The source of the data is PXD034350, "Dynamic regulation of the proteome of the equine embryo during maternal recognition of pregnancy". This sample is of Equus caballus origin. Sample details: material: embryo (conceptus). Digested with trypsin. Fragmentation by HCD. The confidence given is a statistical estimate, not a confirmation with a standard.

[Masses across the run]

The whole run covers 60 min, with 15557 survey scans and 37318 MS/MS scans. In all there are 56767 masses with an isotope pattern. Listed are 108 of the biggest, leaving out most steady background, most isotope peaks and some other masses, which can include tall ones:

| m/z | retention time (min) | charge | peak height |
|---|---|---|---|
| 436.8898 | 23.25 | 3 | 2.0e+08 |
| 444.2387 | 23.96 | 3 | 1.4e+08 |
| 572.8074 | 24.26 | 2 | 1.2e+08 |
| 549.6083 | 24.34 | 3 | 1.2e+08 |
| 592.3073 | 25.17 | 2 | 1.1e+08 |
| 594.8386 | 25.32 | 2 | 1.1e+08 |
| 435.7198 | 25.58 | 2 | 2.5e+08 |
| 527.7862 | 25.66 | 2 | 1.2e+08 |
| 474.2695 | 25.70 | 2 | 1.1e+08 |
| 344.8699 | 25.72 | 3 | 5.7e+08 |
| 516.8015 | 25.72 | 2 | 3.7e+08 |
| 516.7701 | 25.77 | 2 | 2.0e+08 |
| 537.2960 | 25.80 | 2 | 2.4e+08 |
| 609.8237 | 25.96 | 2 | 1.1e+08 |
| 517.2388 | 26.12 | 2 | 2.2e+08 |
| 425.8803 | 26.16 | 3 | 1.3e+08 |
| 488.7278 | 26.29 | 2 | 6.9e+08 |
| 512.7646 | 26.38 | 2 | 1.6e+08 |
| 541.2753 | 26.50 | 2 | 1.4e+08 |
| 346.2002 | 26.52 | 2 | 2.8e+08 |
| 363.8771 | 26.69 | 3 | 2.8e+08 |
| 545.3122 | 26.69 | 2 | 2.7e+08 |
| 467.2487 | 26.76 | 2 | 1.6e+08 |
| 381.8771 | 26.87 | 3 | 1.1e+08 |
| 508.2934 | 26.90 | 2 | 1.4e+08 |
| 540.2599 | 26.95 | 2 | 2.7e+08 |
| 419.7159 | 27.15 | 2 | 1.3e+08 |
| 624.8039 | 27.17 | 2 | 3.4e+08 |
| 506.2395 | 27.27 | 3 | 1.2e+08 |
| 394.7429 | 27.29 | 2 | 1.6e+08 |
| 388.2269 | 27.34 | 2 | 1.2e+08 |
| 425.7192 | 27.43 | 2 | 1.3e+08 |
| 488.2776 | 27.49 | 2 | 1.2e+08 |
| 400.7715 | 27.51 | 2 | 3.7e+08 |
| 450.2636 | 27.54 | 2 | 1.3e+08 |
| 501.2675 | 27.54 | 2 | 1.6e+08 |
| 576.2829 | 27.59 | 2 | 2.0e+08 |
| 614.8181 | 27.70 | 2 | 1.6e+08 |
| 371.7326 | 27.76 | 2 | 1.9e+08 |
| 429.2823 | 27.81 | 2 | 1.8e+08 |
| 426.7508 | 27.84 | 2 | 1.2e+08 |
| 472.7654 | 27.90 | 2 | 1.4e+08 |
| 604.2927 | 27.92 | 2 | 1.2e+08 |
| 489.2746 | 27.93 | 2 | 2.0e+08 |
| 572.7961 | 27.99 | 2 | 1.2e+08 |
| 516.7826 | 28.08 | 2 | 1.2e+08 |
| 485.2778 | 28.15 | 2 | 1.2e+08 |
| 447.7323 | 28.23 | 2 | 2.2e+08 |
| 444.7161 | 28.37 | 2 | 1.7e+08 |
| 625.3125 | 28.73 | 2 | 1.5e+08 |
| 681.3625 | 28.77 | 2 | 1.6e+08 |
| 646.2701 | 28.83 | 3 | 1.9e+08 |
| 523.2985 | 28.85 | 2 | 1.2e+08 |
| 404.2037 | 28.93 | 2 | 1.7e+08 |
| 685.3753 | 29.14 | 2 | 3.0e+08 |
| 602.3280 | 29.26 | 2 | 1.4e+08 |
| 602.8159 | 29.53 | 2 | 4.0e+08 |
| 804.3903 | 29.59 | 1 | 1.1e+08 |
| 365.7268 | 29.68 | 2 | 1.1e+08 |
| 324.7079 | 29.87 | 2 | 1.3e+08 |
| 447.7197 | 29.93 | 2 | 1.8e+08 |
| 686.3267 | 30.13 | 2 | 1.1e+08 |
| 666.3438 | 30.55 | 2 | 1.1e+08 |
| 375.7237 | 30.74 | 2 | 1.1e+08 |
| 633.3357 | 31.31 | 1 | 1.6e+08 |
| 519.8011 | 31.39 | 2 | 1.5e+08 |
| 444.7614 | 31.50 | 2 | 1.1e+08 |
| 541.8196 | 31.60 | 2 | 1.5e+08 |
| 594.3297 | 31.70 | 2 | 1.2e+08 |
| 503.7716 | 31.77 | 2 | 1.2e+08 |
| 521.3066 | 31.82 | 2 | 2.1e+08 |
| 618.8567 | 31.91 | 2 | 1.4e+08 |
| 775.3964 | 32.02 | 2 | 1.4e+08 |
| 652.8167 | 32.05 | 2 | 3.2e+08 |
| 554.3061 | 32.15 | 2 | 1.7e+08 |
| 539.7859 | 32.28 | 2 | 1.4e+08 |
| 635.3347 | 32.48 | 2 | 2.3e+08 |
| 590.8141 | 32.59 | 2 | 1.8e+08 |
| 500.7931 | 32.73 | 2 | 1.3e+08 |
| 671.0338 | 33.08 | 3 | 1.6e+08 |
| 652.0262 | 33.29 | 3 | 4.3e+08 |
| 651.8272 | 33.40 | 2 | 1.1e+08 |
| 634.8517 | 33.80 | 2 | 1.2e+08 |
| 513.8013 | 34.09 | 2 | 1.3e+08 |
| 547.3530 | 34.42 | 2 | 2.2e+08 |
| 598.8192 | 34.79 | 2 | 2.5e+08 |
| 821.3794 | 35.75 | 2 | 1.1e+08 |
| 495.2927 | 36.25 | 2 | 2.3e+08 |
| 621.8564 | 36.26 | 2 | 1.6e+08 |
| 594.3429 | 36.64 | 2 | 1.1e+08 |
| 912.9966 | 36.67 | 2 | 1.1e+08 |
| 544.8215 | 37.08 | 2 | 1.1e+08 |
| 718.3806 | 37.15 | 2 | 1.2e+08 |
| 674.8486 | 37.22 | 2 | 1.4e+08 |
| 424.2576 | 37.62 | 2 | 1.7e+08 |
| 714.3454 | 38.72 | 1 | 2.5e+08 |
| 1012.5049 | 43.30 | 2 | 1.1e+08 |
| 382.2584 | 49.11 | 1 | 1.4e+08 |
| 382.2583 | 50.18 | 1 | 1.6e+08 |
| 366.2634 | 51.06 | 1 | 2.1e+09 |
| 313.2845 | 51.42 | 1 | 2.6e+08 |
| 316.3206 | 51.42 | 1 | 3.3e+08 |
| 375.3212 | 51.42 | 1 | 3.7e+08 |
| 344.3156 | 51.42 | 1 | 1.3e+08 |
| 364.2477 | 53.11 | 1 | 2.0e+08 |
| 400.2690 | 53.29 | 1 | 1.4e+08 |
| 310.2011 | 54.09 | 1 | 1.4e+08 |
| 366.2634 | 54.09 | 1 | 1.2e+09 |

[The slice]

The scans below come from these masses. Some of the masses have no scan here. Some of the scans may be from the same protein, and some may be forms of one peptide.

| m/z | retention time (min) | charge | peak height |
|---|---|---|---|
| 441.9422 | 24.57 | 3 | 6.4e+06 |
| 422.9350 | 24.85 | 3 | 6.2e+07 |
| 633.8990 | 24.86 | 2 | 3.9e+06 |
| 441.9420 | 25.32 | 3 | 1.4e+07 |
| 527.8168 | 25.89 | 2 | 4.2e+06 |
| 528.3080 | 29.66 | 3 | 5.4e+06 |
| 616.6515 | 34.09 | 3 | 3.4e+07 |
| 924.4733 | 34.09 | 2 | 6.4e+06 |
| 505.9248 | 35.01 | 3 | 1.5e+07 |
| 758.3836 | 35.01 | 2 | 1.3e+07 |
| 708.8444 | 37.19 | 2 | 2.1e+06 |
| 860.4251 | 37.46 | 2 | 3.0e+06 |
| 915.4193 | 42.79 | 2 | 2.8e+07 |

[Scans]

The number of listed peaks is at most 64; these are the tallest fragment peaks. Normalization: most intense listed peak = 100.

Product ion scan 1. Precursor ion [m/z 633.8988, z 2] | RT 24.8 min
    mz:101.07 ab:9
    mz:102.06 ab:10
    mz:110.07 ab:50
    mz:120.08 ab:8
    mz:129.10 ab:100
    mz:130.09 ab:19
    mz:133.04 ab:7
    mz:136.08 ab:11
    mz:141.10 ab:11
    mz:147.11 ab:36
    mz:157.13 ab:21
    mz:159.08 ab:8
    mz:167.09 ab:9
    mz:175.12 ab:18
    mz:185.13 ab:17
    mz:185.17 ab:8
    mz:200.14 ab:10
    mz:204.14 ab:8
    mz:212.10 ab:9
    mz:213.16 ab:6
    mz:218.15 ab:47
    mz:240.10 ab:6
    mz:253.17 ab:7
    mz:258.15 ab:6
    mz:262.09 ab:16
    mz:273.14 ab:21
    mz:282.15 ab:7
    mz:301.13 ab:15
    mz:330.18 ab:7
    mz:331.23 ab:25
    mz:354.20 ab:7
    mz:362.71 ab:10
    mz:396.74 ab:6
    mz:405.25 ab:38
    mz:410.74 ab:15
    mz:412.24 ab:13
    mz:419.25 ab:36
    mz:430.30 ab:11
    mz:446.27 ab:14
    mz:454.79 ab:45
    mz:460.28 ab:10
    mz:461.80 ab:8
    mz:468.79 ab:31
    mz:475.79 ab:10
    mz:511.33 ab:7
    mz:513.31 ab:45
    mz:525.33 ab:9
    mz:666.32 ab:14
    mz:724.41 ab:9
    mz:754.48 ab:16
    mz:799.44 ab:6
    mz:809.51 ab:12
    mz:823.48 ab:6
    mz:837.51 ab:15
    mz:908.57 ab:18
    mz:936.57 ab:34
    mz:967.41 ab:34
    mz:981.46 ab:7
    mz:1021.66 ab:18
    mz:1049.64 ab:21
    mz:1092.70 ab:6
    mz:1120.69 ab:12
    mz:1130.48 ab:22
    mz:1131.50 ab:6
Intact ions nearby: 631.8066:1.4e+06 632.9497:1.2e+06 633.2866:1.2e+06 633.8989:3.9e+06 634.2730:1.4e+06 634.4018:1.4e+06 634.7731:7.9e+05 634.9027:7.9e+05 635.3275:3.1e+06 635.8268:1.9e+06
Assignment: LRKDPNIVIAK - confident, 99%
Labelled peaks:
ion	m/z
y1-H2O	129.10
y1-NH3	130.09
y1	147.11
y2-H2O	200.14
y2	218.15
b2-NH3	253.17
y3	331.23
b6-NH3^2	354.20
b6^2	362.71
b7-NH3^2	410.74
b7^2	419.25
y4	430.30
b8-NH3^2	460.28
b8^2	468.79
b4	513.31
b9^2	525.33
b6	724.41
y7	754.48
b7	837.51
a8	908.57
b8	936.57
a9	1021.66
b9	1049.64
b10	1120.69

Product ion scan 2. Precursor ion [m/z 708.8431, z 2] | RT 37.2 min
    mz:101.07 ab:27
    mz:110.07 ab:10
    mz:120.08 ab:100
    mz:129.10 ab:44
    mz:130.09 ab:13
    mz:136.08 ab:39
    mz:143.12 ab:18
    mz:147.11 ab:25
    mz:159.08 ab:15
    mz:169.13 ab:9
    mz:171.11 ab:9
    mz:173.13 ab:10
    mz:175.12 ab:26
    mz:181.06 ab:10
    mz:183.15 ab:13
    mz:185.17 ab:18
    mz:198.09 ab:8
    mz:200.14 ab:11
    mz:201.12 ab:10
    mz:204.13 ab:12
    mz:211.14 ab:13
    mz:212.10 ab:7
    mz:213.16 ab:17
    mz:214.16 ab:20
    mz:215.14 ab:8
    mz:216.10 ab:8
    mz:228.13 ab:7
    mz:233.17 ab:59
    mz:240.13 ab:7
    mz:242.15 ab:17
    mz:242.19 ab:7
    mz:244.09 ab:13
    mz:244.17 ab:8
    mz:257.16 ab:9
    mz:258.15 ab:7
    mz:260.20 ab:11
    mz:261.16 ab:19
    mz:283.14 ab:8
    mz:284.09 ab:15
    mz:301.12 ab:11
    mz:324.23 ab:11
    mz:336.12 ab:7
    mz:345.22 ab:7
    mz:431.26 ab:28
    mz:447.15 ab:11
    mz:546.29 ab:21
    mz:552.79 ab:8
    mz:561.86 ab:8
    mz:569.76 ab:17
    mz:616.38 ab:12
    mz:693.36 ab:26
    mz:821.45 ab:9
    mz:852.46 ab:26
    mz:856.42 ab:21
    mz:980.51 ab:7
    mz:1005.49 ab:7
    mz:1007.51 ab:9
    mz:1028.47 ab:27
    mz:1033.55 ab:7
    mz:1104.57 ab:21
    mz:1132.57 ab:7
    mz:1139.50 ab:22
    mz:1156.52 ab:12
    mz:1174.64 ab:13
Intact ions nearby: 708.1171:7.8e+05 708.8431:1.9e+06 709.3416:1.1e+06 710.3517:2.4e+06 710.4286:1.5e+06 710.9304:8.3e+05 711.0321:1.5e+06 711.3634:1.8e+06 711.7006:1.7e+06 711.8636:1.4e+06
Assignment: FLQD(cam)YFDGNLK - fairly confident, 90%
Labelled peaks:
ion	m/z
imm. Q	101.07
imm. F	120.08
y1-H2O	129.10
y1-NH3	130.09
imm. Y	136.08
y1	147.11
NL-CO internal	200.14
LQ-CO internal	214.16
NL internal	228.13
a2	233.17
LQ internal	242.15
y2-H2O	242.19
y2	260.20
b2	261.16
QD(cam) internal	301.12
D(cam)Y internal	336.12
y4	431.26
y5	546.29
y9-H2O^2	569.76
y6	693.36
y7	856.42
y8	1028.47
y9	1156.52

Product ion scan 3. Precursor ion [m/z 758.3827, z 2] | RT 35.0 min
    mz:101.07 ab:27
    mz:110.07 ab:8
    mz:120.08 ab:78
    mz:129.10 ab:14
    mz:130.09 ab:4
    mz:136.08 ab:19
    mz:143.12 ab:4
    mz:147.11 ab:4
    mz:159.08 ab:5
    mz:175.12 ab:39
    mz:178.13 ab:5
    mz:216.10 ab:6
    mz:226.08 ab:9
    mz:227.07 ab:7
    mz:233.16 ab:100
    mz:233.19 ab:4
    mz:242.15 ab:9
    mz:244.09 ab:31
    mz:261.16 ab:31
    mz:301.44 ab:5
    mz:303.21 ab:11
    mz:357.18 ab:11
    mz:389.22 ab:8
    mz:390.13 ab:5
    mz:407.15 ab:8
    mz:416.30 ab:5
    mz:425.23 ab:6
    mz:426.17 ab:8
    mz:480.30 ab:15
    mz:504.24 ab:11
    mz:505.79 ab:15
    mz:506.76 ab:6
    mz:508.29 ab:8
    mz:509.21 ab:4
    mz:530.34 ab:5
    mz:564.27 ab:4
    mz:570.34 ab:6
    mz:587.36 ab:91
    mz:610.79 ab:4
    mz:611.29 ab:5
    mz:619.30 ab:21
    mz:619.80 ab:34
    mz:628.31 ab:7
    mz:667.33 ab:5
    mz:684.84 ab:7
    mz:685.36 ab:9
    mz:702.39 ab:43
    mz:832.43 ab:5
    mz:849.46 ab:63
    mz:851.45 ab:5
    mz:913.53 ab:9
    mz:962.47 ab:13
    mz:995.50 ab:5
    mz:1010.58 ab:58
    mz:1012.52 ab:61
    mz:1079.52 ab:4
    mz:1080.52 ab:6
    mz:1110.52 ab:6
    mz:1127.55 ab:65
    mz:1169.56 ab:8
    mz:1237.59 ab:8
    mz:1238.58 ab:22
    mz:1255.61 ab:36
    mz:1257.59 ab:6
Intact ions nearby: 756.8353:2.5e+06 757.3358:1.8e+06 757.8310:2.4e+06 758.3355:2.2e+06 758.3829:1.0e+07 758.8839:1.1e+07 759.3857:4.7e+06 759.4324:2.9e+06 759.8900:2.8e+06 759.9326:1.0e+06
Compared with scan 2, this peptide measures about 99.08 Da heavier. The peaks in common include that scan's b2. Shifted by that mass: scan 2's y4 to 530.34, y8 to 1127.55 (y9 here), y9 to 1255.61 (y10 here).
Assignment: FLQDYFDGNLKR - confident, 99%
Labelled peaks:
ion	m/z
imm. Q	101.07
imm. F	120.08
imm. Y	136.08
y1	175.12
QD-CO internal	216.10
a2	233.16
LQ internal	242.15
QD internal	244.09
b2	261.16
y2	303.21
LQD internal	357.18
b3	389.22
QDY internal	407.15
y3	416.30
y7^2	425.23
DYF internal	426.17
b4	504.24
y8^2	506.76
y4	530.34
y9^2	564.27
y5-NH3	570.34
y5	587.36
y10-H2O^2	619.30
y10-NH3^2	619.80
y10^2	628.31
y11^2	684.84
y6-NH3	685.36
y6	702.39
y7-NH3	832.43
y7	849.46
y8-NH3	995.50
y8	1012.52
y9-NH3	1110.52
y9	1127.55
y10-H2O	1237.59
y10-NH3	1238.58
y10	1255.61

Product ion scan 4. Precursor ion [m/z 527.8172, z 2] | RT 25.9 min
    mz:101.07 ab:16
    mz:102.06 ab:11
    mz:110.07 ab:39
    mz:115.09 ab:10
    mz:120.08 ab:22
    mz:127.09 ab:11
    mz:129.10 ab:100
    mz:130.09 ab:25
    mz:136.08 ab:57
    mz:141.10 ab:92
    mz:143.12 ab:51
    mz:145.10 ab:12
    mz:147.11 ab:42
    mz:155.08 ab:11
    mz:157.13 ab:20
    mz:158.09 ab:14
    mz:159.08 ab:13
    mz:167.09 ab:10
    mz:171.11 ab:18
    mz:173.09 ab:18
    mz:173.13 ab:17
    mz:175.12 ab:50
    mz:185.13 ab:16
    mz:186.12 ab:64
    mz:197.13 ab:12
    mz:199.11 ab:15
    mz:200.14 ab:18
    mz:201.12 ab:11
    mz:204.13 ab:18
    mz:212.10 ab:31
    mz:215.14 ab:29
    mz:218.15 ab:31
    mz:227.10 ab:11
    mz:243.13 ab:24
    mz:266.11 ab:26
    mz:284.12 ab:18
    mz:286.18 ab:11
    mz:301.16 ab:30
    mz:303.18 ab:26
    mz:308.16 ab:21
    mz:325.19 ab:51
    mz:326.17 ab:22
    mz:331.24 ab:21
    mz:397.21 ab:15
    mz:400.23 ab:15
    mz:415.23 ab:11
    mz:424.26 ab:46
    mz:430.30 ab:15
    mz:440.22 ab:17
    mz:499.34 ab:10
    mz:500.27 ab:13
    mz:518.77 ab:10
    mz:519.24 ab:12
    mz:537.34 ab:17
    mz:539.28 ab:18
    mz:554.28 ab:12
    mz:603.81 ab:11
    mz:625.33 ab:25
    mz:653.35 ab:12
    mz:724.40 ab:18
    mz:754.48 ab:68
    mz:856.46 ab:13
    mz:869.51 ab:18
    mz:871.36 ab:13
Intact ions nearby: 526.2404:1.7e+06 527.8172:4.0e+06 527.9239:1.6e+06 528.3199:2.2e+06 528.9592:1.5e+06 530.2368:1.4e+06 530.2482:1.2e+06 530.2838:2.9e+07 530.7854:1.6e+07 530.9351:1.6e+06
Against scan 1, the neutral mass is about 212.16 Da lighter. Shared peaks include scan 1's y1, y2, y3, y4 and y7. Shifted by that mass: that scan's b7 to 625.33 (b5 here), b8 to 724.40 (b6 here).
Assignment: (cam)-KDPNIVIAK - leaning, 65%; or K(cam)DPNIVIAK - doubtful, 25%
The doubt is over which residue is modified.
Labelled peaks, taking the likeliest candidate:
ion	m/z
y1-H2O	129.10
y1-NH3	130.09
y1	147.11
b1	186.12
y2-H2O	200.14
y2-NH3	201.12
y2	218.15
b2-NH3	284.12
PNI internal	325.19
y3	331.24
PNIV internal	424.26
y4	430.30
DPNI internal	440.22
PNIVI internal	537.34
b5	625.33
b6	724.40
y7	754.48
y8	869.51

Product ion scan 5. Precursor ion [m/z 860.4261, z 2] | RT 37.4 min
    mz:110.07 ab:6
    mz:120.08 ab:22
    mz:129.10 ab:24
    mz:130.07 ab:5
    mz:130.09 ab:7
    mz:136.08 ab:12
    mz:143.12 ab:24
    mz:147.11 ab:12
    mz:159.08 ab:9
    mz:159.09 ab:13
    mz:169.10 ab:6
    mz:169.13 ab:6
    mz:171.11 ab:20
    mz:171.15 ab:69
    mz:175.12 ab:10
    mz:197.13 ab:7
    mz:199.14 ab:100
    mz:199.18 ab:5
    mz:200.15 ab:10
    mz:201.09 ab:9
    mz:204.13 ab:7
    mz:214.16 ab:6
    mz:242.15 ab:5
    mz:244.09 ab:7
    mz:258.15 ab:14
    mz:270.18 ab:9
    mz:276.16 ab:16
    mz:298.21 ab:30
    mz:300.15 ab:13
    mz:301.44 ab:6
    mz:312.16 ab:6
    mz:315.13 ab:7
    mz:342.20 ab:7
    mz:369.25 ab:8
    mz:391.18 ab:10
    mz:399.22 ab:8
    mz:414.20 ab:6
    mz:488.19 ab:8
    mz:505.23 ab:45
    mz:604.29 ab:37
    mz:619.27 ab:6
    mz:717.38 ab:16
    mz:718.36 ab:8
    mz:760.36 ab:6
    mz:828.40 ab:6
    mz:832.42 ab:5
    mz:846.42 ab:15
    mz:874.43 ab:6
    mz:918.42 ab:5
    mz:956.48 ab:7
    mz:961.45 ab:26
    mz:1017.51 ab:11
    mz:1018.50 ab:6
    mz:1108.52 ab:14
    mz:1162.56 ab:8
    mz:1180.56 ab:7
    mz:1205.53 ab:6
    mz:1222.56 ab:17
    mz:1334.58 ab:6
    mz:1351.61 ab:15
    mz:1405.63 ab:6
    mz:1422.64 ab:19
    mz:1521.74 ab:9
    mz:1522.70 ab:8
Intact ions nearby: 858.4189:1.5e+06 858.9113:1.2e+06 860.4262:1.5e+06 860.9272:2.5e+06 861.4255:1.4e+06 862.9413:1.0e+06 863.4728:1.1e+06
Assignment: VVVAENFDEIVNDEK - confident, 99%
Labelled peaks:
ion	m/z
imm. F	120.08
y1-H2O	129.10
y1-NH3	130.09
VA-CO internal	143.12
y1	147.11
VA internal	171.11
a2	171.15
b2	199.14
b2 isotope	200.15
AE internal	201.09
EN internal	244.09
y2-H2O	258.15
VVA internal	270.18
y2	276.16
b3	298.21
VAE internal	300.15
AEN internal	315.13
EIV internal	342.20
b4	369.25
y3	391.18
VVAE internal	399.22
VAEN internal	414.20
y4-NH3	488.19
y4	505.23
y5	604.29
y6	717.38
y7	846.42
b8	874.43
y8	961.45
y9	1108.52
y10-NH3	1205.53
y10	1222.56
y11-NH3	1334.58
y11	1351.61
y12	1422.64

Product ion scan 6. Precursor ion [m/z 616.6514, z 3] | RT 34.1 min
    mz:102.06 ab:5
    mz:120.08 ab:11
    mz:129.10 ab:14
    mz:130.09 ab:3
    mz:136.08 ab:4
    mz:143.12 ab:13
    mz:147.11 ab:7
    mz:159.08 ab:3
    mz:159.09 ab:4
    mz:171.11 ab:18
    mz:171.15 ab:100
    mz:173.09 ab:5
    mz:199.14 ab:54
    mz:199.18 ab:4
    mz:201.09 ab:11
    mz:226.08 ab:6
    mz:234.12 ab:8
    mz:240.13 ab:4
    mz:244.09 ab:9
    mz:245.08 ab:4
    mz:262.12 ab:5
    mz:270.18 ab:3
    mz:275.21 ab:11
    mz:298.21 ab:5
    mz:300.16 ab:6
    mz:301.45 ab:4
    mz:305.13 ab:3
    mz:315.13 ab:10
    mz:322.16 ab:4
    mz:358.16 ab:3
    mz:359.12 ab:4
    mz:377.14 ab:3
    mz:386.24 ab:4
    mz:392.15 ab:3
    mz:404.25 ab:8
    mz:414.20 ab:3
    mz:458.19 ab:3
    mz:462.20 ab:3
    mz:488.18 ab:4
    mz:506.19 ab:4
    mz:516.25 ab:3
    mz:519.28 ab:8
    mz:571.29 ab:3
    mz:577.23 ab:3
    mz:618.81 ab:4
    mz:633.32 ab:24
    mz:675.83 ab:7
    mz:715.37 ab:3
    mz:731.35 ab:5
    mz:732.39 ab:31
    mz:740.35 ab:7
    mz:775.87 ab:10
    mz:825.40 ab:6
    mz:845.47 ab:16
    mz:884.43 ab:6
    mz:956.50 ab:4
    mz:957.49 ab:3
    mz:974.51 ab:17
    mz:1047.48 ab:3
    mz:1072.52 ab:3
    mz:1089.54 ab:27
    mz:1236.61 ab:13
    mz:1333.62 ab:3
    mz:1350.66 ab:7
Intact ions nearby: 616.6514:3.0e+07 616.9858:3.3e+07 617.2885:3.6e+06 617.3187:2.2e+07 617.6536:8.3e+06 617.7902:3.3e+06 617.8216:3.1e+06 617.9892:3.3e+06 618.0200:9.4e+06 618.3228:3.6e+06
Compared with scan 5, the neutral mass is about 128.09 Da heavier. The peaks in common include that scan's b2, b3 and y1. Moved by the same mass: scan 5's y2 to 404.25 (y3 here), y3 to 519.28 (y4 here), y4 to 633.32 (y5 here), y5 to 732.39 (y6 here), y6 to 845.47 (y7 here).
Assignment: VVVAENFDEIVNDEKK - confident, 99%
Labelled peaks:
ion	m/z
imm. E	102.06
imm. F	120.08
y1-H2O	129.10
y1-NH3	130.09
VA-CO internal	143.12
y1	147.11
VA internal	171.11
a2	171.15
AE-CO internal	173.09
b2	199.14
AE internal	201.09
EN-H2O internal	226.08
NF-CO internal	234.12
EN internal	244.09
DE internal	245.08
NF internal	262.12
VVA internal	270.18
y2	275.21
b3	298.21
VAE internal	300.16
AEN internal	315.13
DEI internal	358.16
NDE internal	359.12
NFD internal	377.14
y3-H2O	386.24
FDE internal	392.15
y3	404.25
VAEN internal	414.20
VNDE internal	458.19
AENF internal	462.20
ENFD internal	506.19
y4	519.28
y10^2	618.81
y5	633.32
y11^2	675.83
y12-H2O^2	731.35
y6	732.39
y12^2	740.35
y13^2	775.87
y14^2	825.40
y7	845.47
y8-H2O	956.50
y8-NH3	957.49
y8	974.51
y9-NH3	1072.52
y9	1089.54
y10	1236.61
y11-NH3	1333.62
y11	1350.66

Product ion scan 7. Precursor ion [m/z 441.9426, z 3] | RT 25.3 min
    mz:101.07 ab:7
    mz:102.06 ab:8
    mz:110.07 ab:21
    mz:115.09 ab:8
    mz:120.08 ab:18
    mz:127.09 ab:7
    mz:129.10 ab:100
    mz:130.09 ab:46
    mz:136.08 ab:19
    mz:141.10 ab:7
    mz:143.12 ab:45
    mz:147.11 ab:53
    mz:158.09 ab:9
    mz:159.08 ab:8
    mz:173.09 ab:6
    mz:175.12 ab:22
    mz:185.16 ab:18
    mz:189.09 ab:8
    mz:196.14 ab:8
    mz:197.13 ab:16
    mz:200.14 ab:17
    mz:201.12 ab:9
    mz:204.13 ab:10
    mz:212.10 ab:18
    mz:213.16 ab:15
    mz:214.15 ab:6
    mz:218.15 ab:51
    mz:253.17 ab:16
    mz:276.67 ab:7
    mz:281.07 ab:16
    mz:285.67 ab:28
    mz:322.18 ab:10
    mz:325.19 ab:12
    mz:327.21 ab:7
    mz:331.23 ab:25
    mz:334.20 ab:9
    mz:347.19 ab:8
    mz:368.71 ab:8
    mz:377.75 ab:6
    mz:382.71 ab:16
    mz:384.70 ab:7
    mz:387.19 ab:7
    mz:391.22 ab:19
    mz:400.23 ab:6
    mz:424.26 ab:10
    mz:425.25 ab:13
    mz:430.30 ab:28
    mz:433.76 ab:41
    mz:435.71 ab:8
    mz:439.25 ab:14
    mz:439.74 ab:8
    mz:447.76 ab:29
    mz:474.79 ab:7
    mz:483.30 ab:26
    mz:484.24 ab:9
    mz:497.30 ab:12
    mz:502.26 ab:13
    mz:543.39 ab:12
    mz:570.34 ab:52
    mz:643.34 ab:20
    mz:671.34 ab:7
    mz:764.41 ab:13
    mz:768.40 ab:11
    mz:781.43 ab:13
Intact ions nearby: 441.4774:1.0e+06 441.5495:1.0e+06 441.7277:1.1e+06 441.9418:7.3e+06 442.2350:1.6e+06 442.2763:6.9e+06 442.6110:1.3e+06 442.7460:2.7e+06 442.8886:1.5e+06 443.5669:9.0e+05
Assignment: (cam)-LRKDPNIVIAK - doubtful, 30%; or LRKD(cam)PNIVIAK - doubtful, 30%; or LRK(cam)DPNIVIAK - doubtful, 10%
The doubt is over which residue is modified.
Labelled peaks, taking the likeliest candidate:
ion	m/z
y1-H2O	129.10
y1-NH3	130.09
a1	143.12
y1	147.11
IV-CO internal	185.16
y2-H2O	200.14
y2-NH3	201.12
PN internal	212.10
IV internal	213.16
y2	218.15
b4-H2O^2	276.67
b4^2	285.67
PNI internal	325.19
y3	331.23
b5^2	334.20
y7^2	377.75
b6-NH3^2	382.71
b6^2	391.22
RKD internal	400.23
PNIV internal	424.26
y4	430.30
b7-NH3^2	439.25
b7^2	447.76
b8^2	497.30
y5	543.39
b4	570.34
b6-NH3	764.41
b6	781.43

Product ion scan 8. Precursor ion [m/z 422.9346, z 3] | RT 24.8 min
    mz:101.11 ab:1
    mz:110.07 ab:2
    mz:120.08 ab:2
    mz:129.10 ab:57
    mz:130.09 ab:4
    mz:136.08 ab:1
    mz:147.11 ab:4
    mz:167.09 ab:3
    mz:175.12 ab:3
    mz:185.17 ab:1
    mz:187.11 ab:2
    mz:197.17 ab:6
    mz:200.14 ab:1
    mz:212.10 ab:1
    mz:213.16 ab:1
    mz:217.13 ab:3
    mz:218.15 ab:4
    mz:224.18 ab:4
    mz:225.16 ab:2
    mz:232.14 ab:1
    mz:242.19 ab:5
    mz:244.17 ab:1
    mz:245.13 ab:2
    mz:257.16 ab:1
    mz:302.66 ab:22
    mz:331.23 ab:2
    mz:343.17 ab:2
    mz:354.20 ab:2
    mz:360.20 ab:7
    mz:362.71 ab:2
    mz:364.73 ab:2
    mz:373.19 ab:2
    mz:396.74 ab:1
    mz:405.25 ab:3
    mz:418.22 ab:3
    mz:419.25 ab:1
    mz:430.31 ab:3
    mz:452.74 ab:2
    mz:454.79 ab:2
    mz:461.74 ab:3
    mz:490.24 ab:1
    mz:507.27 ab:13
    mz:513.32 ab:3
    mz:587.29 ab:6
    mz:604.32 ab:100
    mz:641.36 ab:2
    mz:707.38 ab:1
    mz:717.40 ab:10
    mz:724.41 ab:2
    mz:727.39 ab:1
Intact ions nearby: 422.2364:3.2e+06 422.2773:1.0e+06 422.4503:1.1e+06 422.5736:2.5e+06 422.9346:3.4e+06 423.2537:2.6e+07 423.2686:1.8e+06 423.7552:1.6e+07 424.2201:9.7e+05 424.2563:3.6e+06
Same neutral mass as scan 1, at another charge and at about the same time. Recurring here: scan 1's b4, b6, b6^2, b7^2, y1, y2, y3 and y4.
Assignment: LRKDPNIVIAK - fairly confident, 90%
Labelled peaks:
ion	m/z
imm. K	101.11
y1-H2O	129.10
y1-NH3	130.09
y1	147.11
y2-H2O	200.14
y2	218.15
b4^2	257.16
y3	331.23
b6-NH3^2	354.20
b6^2	362.71
b7^2	419.25
y4	430.31
b4	513.32
b6-NH3	707.38
b6	724.41

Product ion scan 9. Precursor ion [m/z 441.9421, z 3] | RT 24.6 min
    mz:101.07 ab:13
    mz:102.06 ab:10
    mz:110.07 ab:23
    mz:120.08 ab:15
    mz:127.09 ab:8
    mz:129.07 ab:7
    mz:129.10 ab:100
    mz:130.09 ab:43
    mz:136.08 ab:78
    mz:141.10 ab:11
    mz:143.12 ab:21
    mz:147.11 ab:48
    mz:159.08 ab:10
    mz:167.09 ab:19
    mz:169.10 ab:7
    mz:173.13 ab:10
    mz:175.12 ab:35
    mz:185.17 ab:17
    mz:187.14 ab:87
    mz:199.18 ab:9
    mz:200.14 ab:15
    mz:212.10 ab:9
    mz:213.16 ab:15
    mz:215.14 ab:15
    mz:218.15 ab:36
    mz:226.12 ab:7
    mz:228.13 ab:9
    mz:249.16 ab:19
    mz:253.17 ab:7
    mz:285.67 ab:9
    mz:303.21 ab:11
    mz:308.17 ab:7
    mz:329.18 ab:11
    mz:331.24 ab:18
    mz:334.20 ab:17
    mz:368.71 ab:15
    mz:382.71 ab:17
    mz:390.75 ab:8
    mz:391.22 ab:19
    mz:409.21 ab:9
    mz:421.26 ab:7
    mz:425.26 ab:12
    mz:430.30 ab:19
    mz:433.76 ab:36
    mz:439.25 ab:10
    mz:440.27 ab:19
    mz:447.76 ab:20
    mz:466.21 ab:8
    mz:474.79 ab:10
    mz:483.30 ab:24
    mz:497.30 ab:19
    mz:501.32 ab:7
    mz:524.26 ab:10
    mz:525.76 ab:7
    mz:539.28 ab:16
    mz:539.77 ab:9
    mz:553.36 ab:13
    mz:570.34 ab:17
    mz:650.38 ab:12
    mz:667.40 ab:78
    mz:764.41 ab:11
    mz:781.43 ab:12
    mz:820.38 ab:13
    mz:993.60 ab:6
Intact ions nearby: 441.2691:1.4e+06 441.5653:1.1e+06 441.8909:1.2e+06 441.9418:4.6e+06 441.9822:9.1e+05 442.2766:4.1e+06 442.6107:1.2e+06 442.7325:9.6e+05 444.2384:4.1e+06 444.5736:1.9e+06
Relative to scan 1, the neutral mass is about 57.02 Da heavier. Shared peaks include that scan's y1, y2, y3 and y4. Shifted by that mass, divided by the ion's charge: that scan's b4 to 570.34, b6 to 781.43, b6^2 to 391.22, b7^2 to 447.76, b8 to 993.60.
Assignment: LRKD(cam)PNIVIAK - tentative, 50%; or LRK(cam)DPNIVIAK - doubtful, 20%
The doubt is over which residue is modified.
Labelled peaks, taking the likeliest candidate:
ion	m/z
b2-NH3^2	127.09
y1-H2O	129.10
y1-NH3	130.09
y1	147.11
y2-H2O	200.14
y2	218.15
b2-NH3	253.17
b4^2	285.67
y3	331.24
b5^2	334.20
b6-NH3^2	382.71
b6^2	391.22
y4	430.30
b7-NH3^2	439.25
b7^2	447.76
b8^2	497.30
b4	570.34
b5	667.40
b6-NH3	764.41
b6	781.43
b8	993.60

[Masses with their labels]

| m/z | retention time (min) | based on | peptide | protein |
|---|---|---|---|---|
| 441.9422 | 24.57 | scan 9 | LRKD(cam)PNIVIAK (uncertain) | PDIA3, if the peptide is right |
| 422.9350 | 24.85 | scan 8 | LRKDPNIVIAK | PDIA3 |
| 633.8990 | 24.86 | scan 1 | LRKDPNIVIAK | PDIA3 |
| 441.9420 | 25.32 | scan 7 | (cam)-LRKDPNIVIAK (only a guess) | PDIA3, if the peptide is right |
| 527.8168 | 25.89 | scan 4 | (cam)-KDPNIVIAK (site uncertain) | PDIA3 |
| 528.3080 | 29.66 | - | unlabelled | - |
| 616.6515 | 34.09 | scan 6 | VVVAENFDEIVNDEKK | PDIA3 |
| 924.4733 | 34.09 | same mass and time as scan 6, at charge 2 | VVVAENFDEIVNDEKK | PDIA3 |
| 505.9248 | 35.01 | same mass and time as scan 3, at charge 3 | FLQDYFDGNLKR | PDIA3 |
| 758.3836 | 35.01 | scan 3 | FLQDYFDGNLKR | PDIA3 |
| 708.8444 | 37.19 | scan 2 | FLQD(cam)YFDGNLK | PDIA3 |
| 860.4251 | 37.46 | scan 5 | VVVAENFDEIVNDEK | PDIA3 |
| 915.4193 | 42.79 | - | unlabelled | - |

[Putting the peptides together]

- Scans 1, 2, 3, 4, 5, 6 and 8: 6 peptides of Protein disulfide-isomerase (PDIA3, A0A9L0SBW6). These scans cover residues 352-363, 387-402 and 430-440 of its 512 residues. Scans 7 and 9 may belong here too.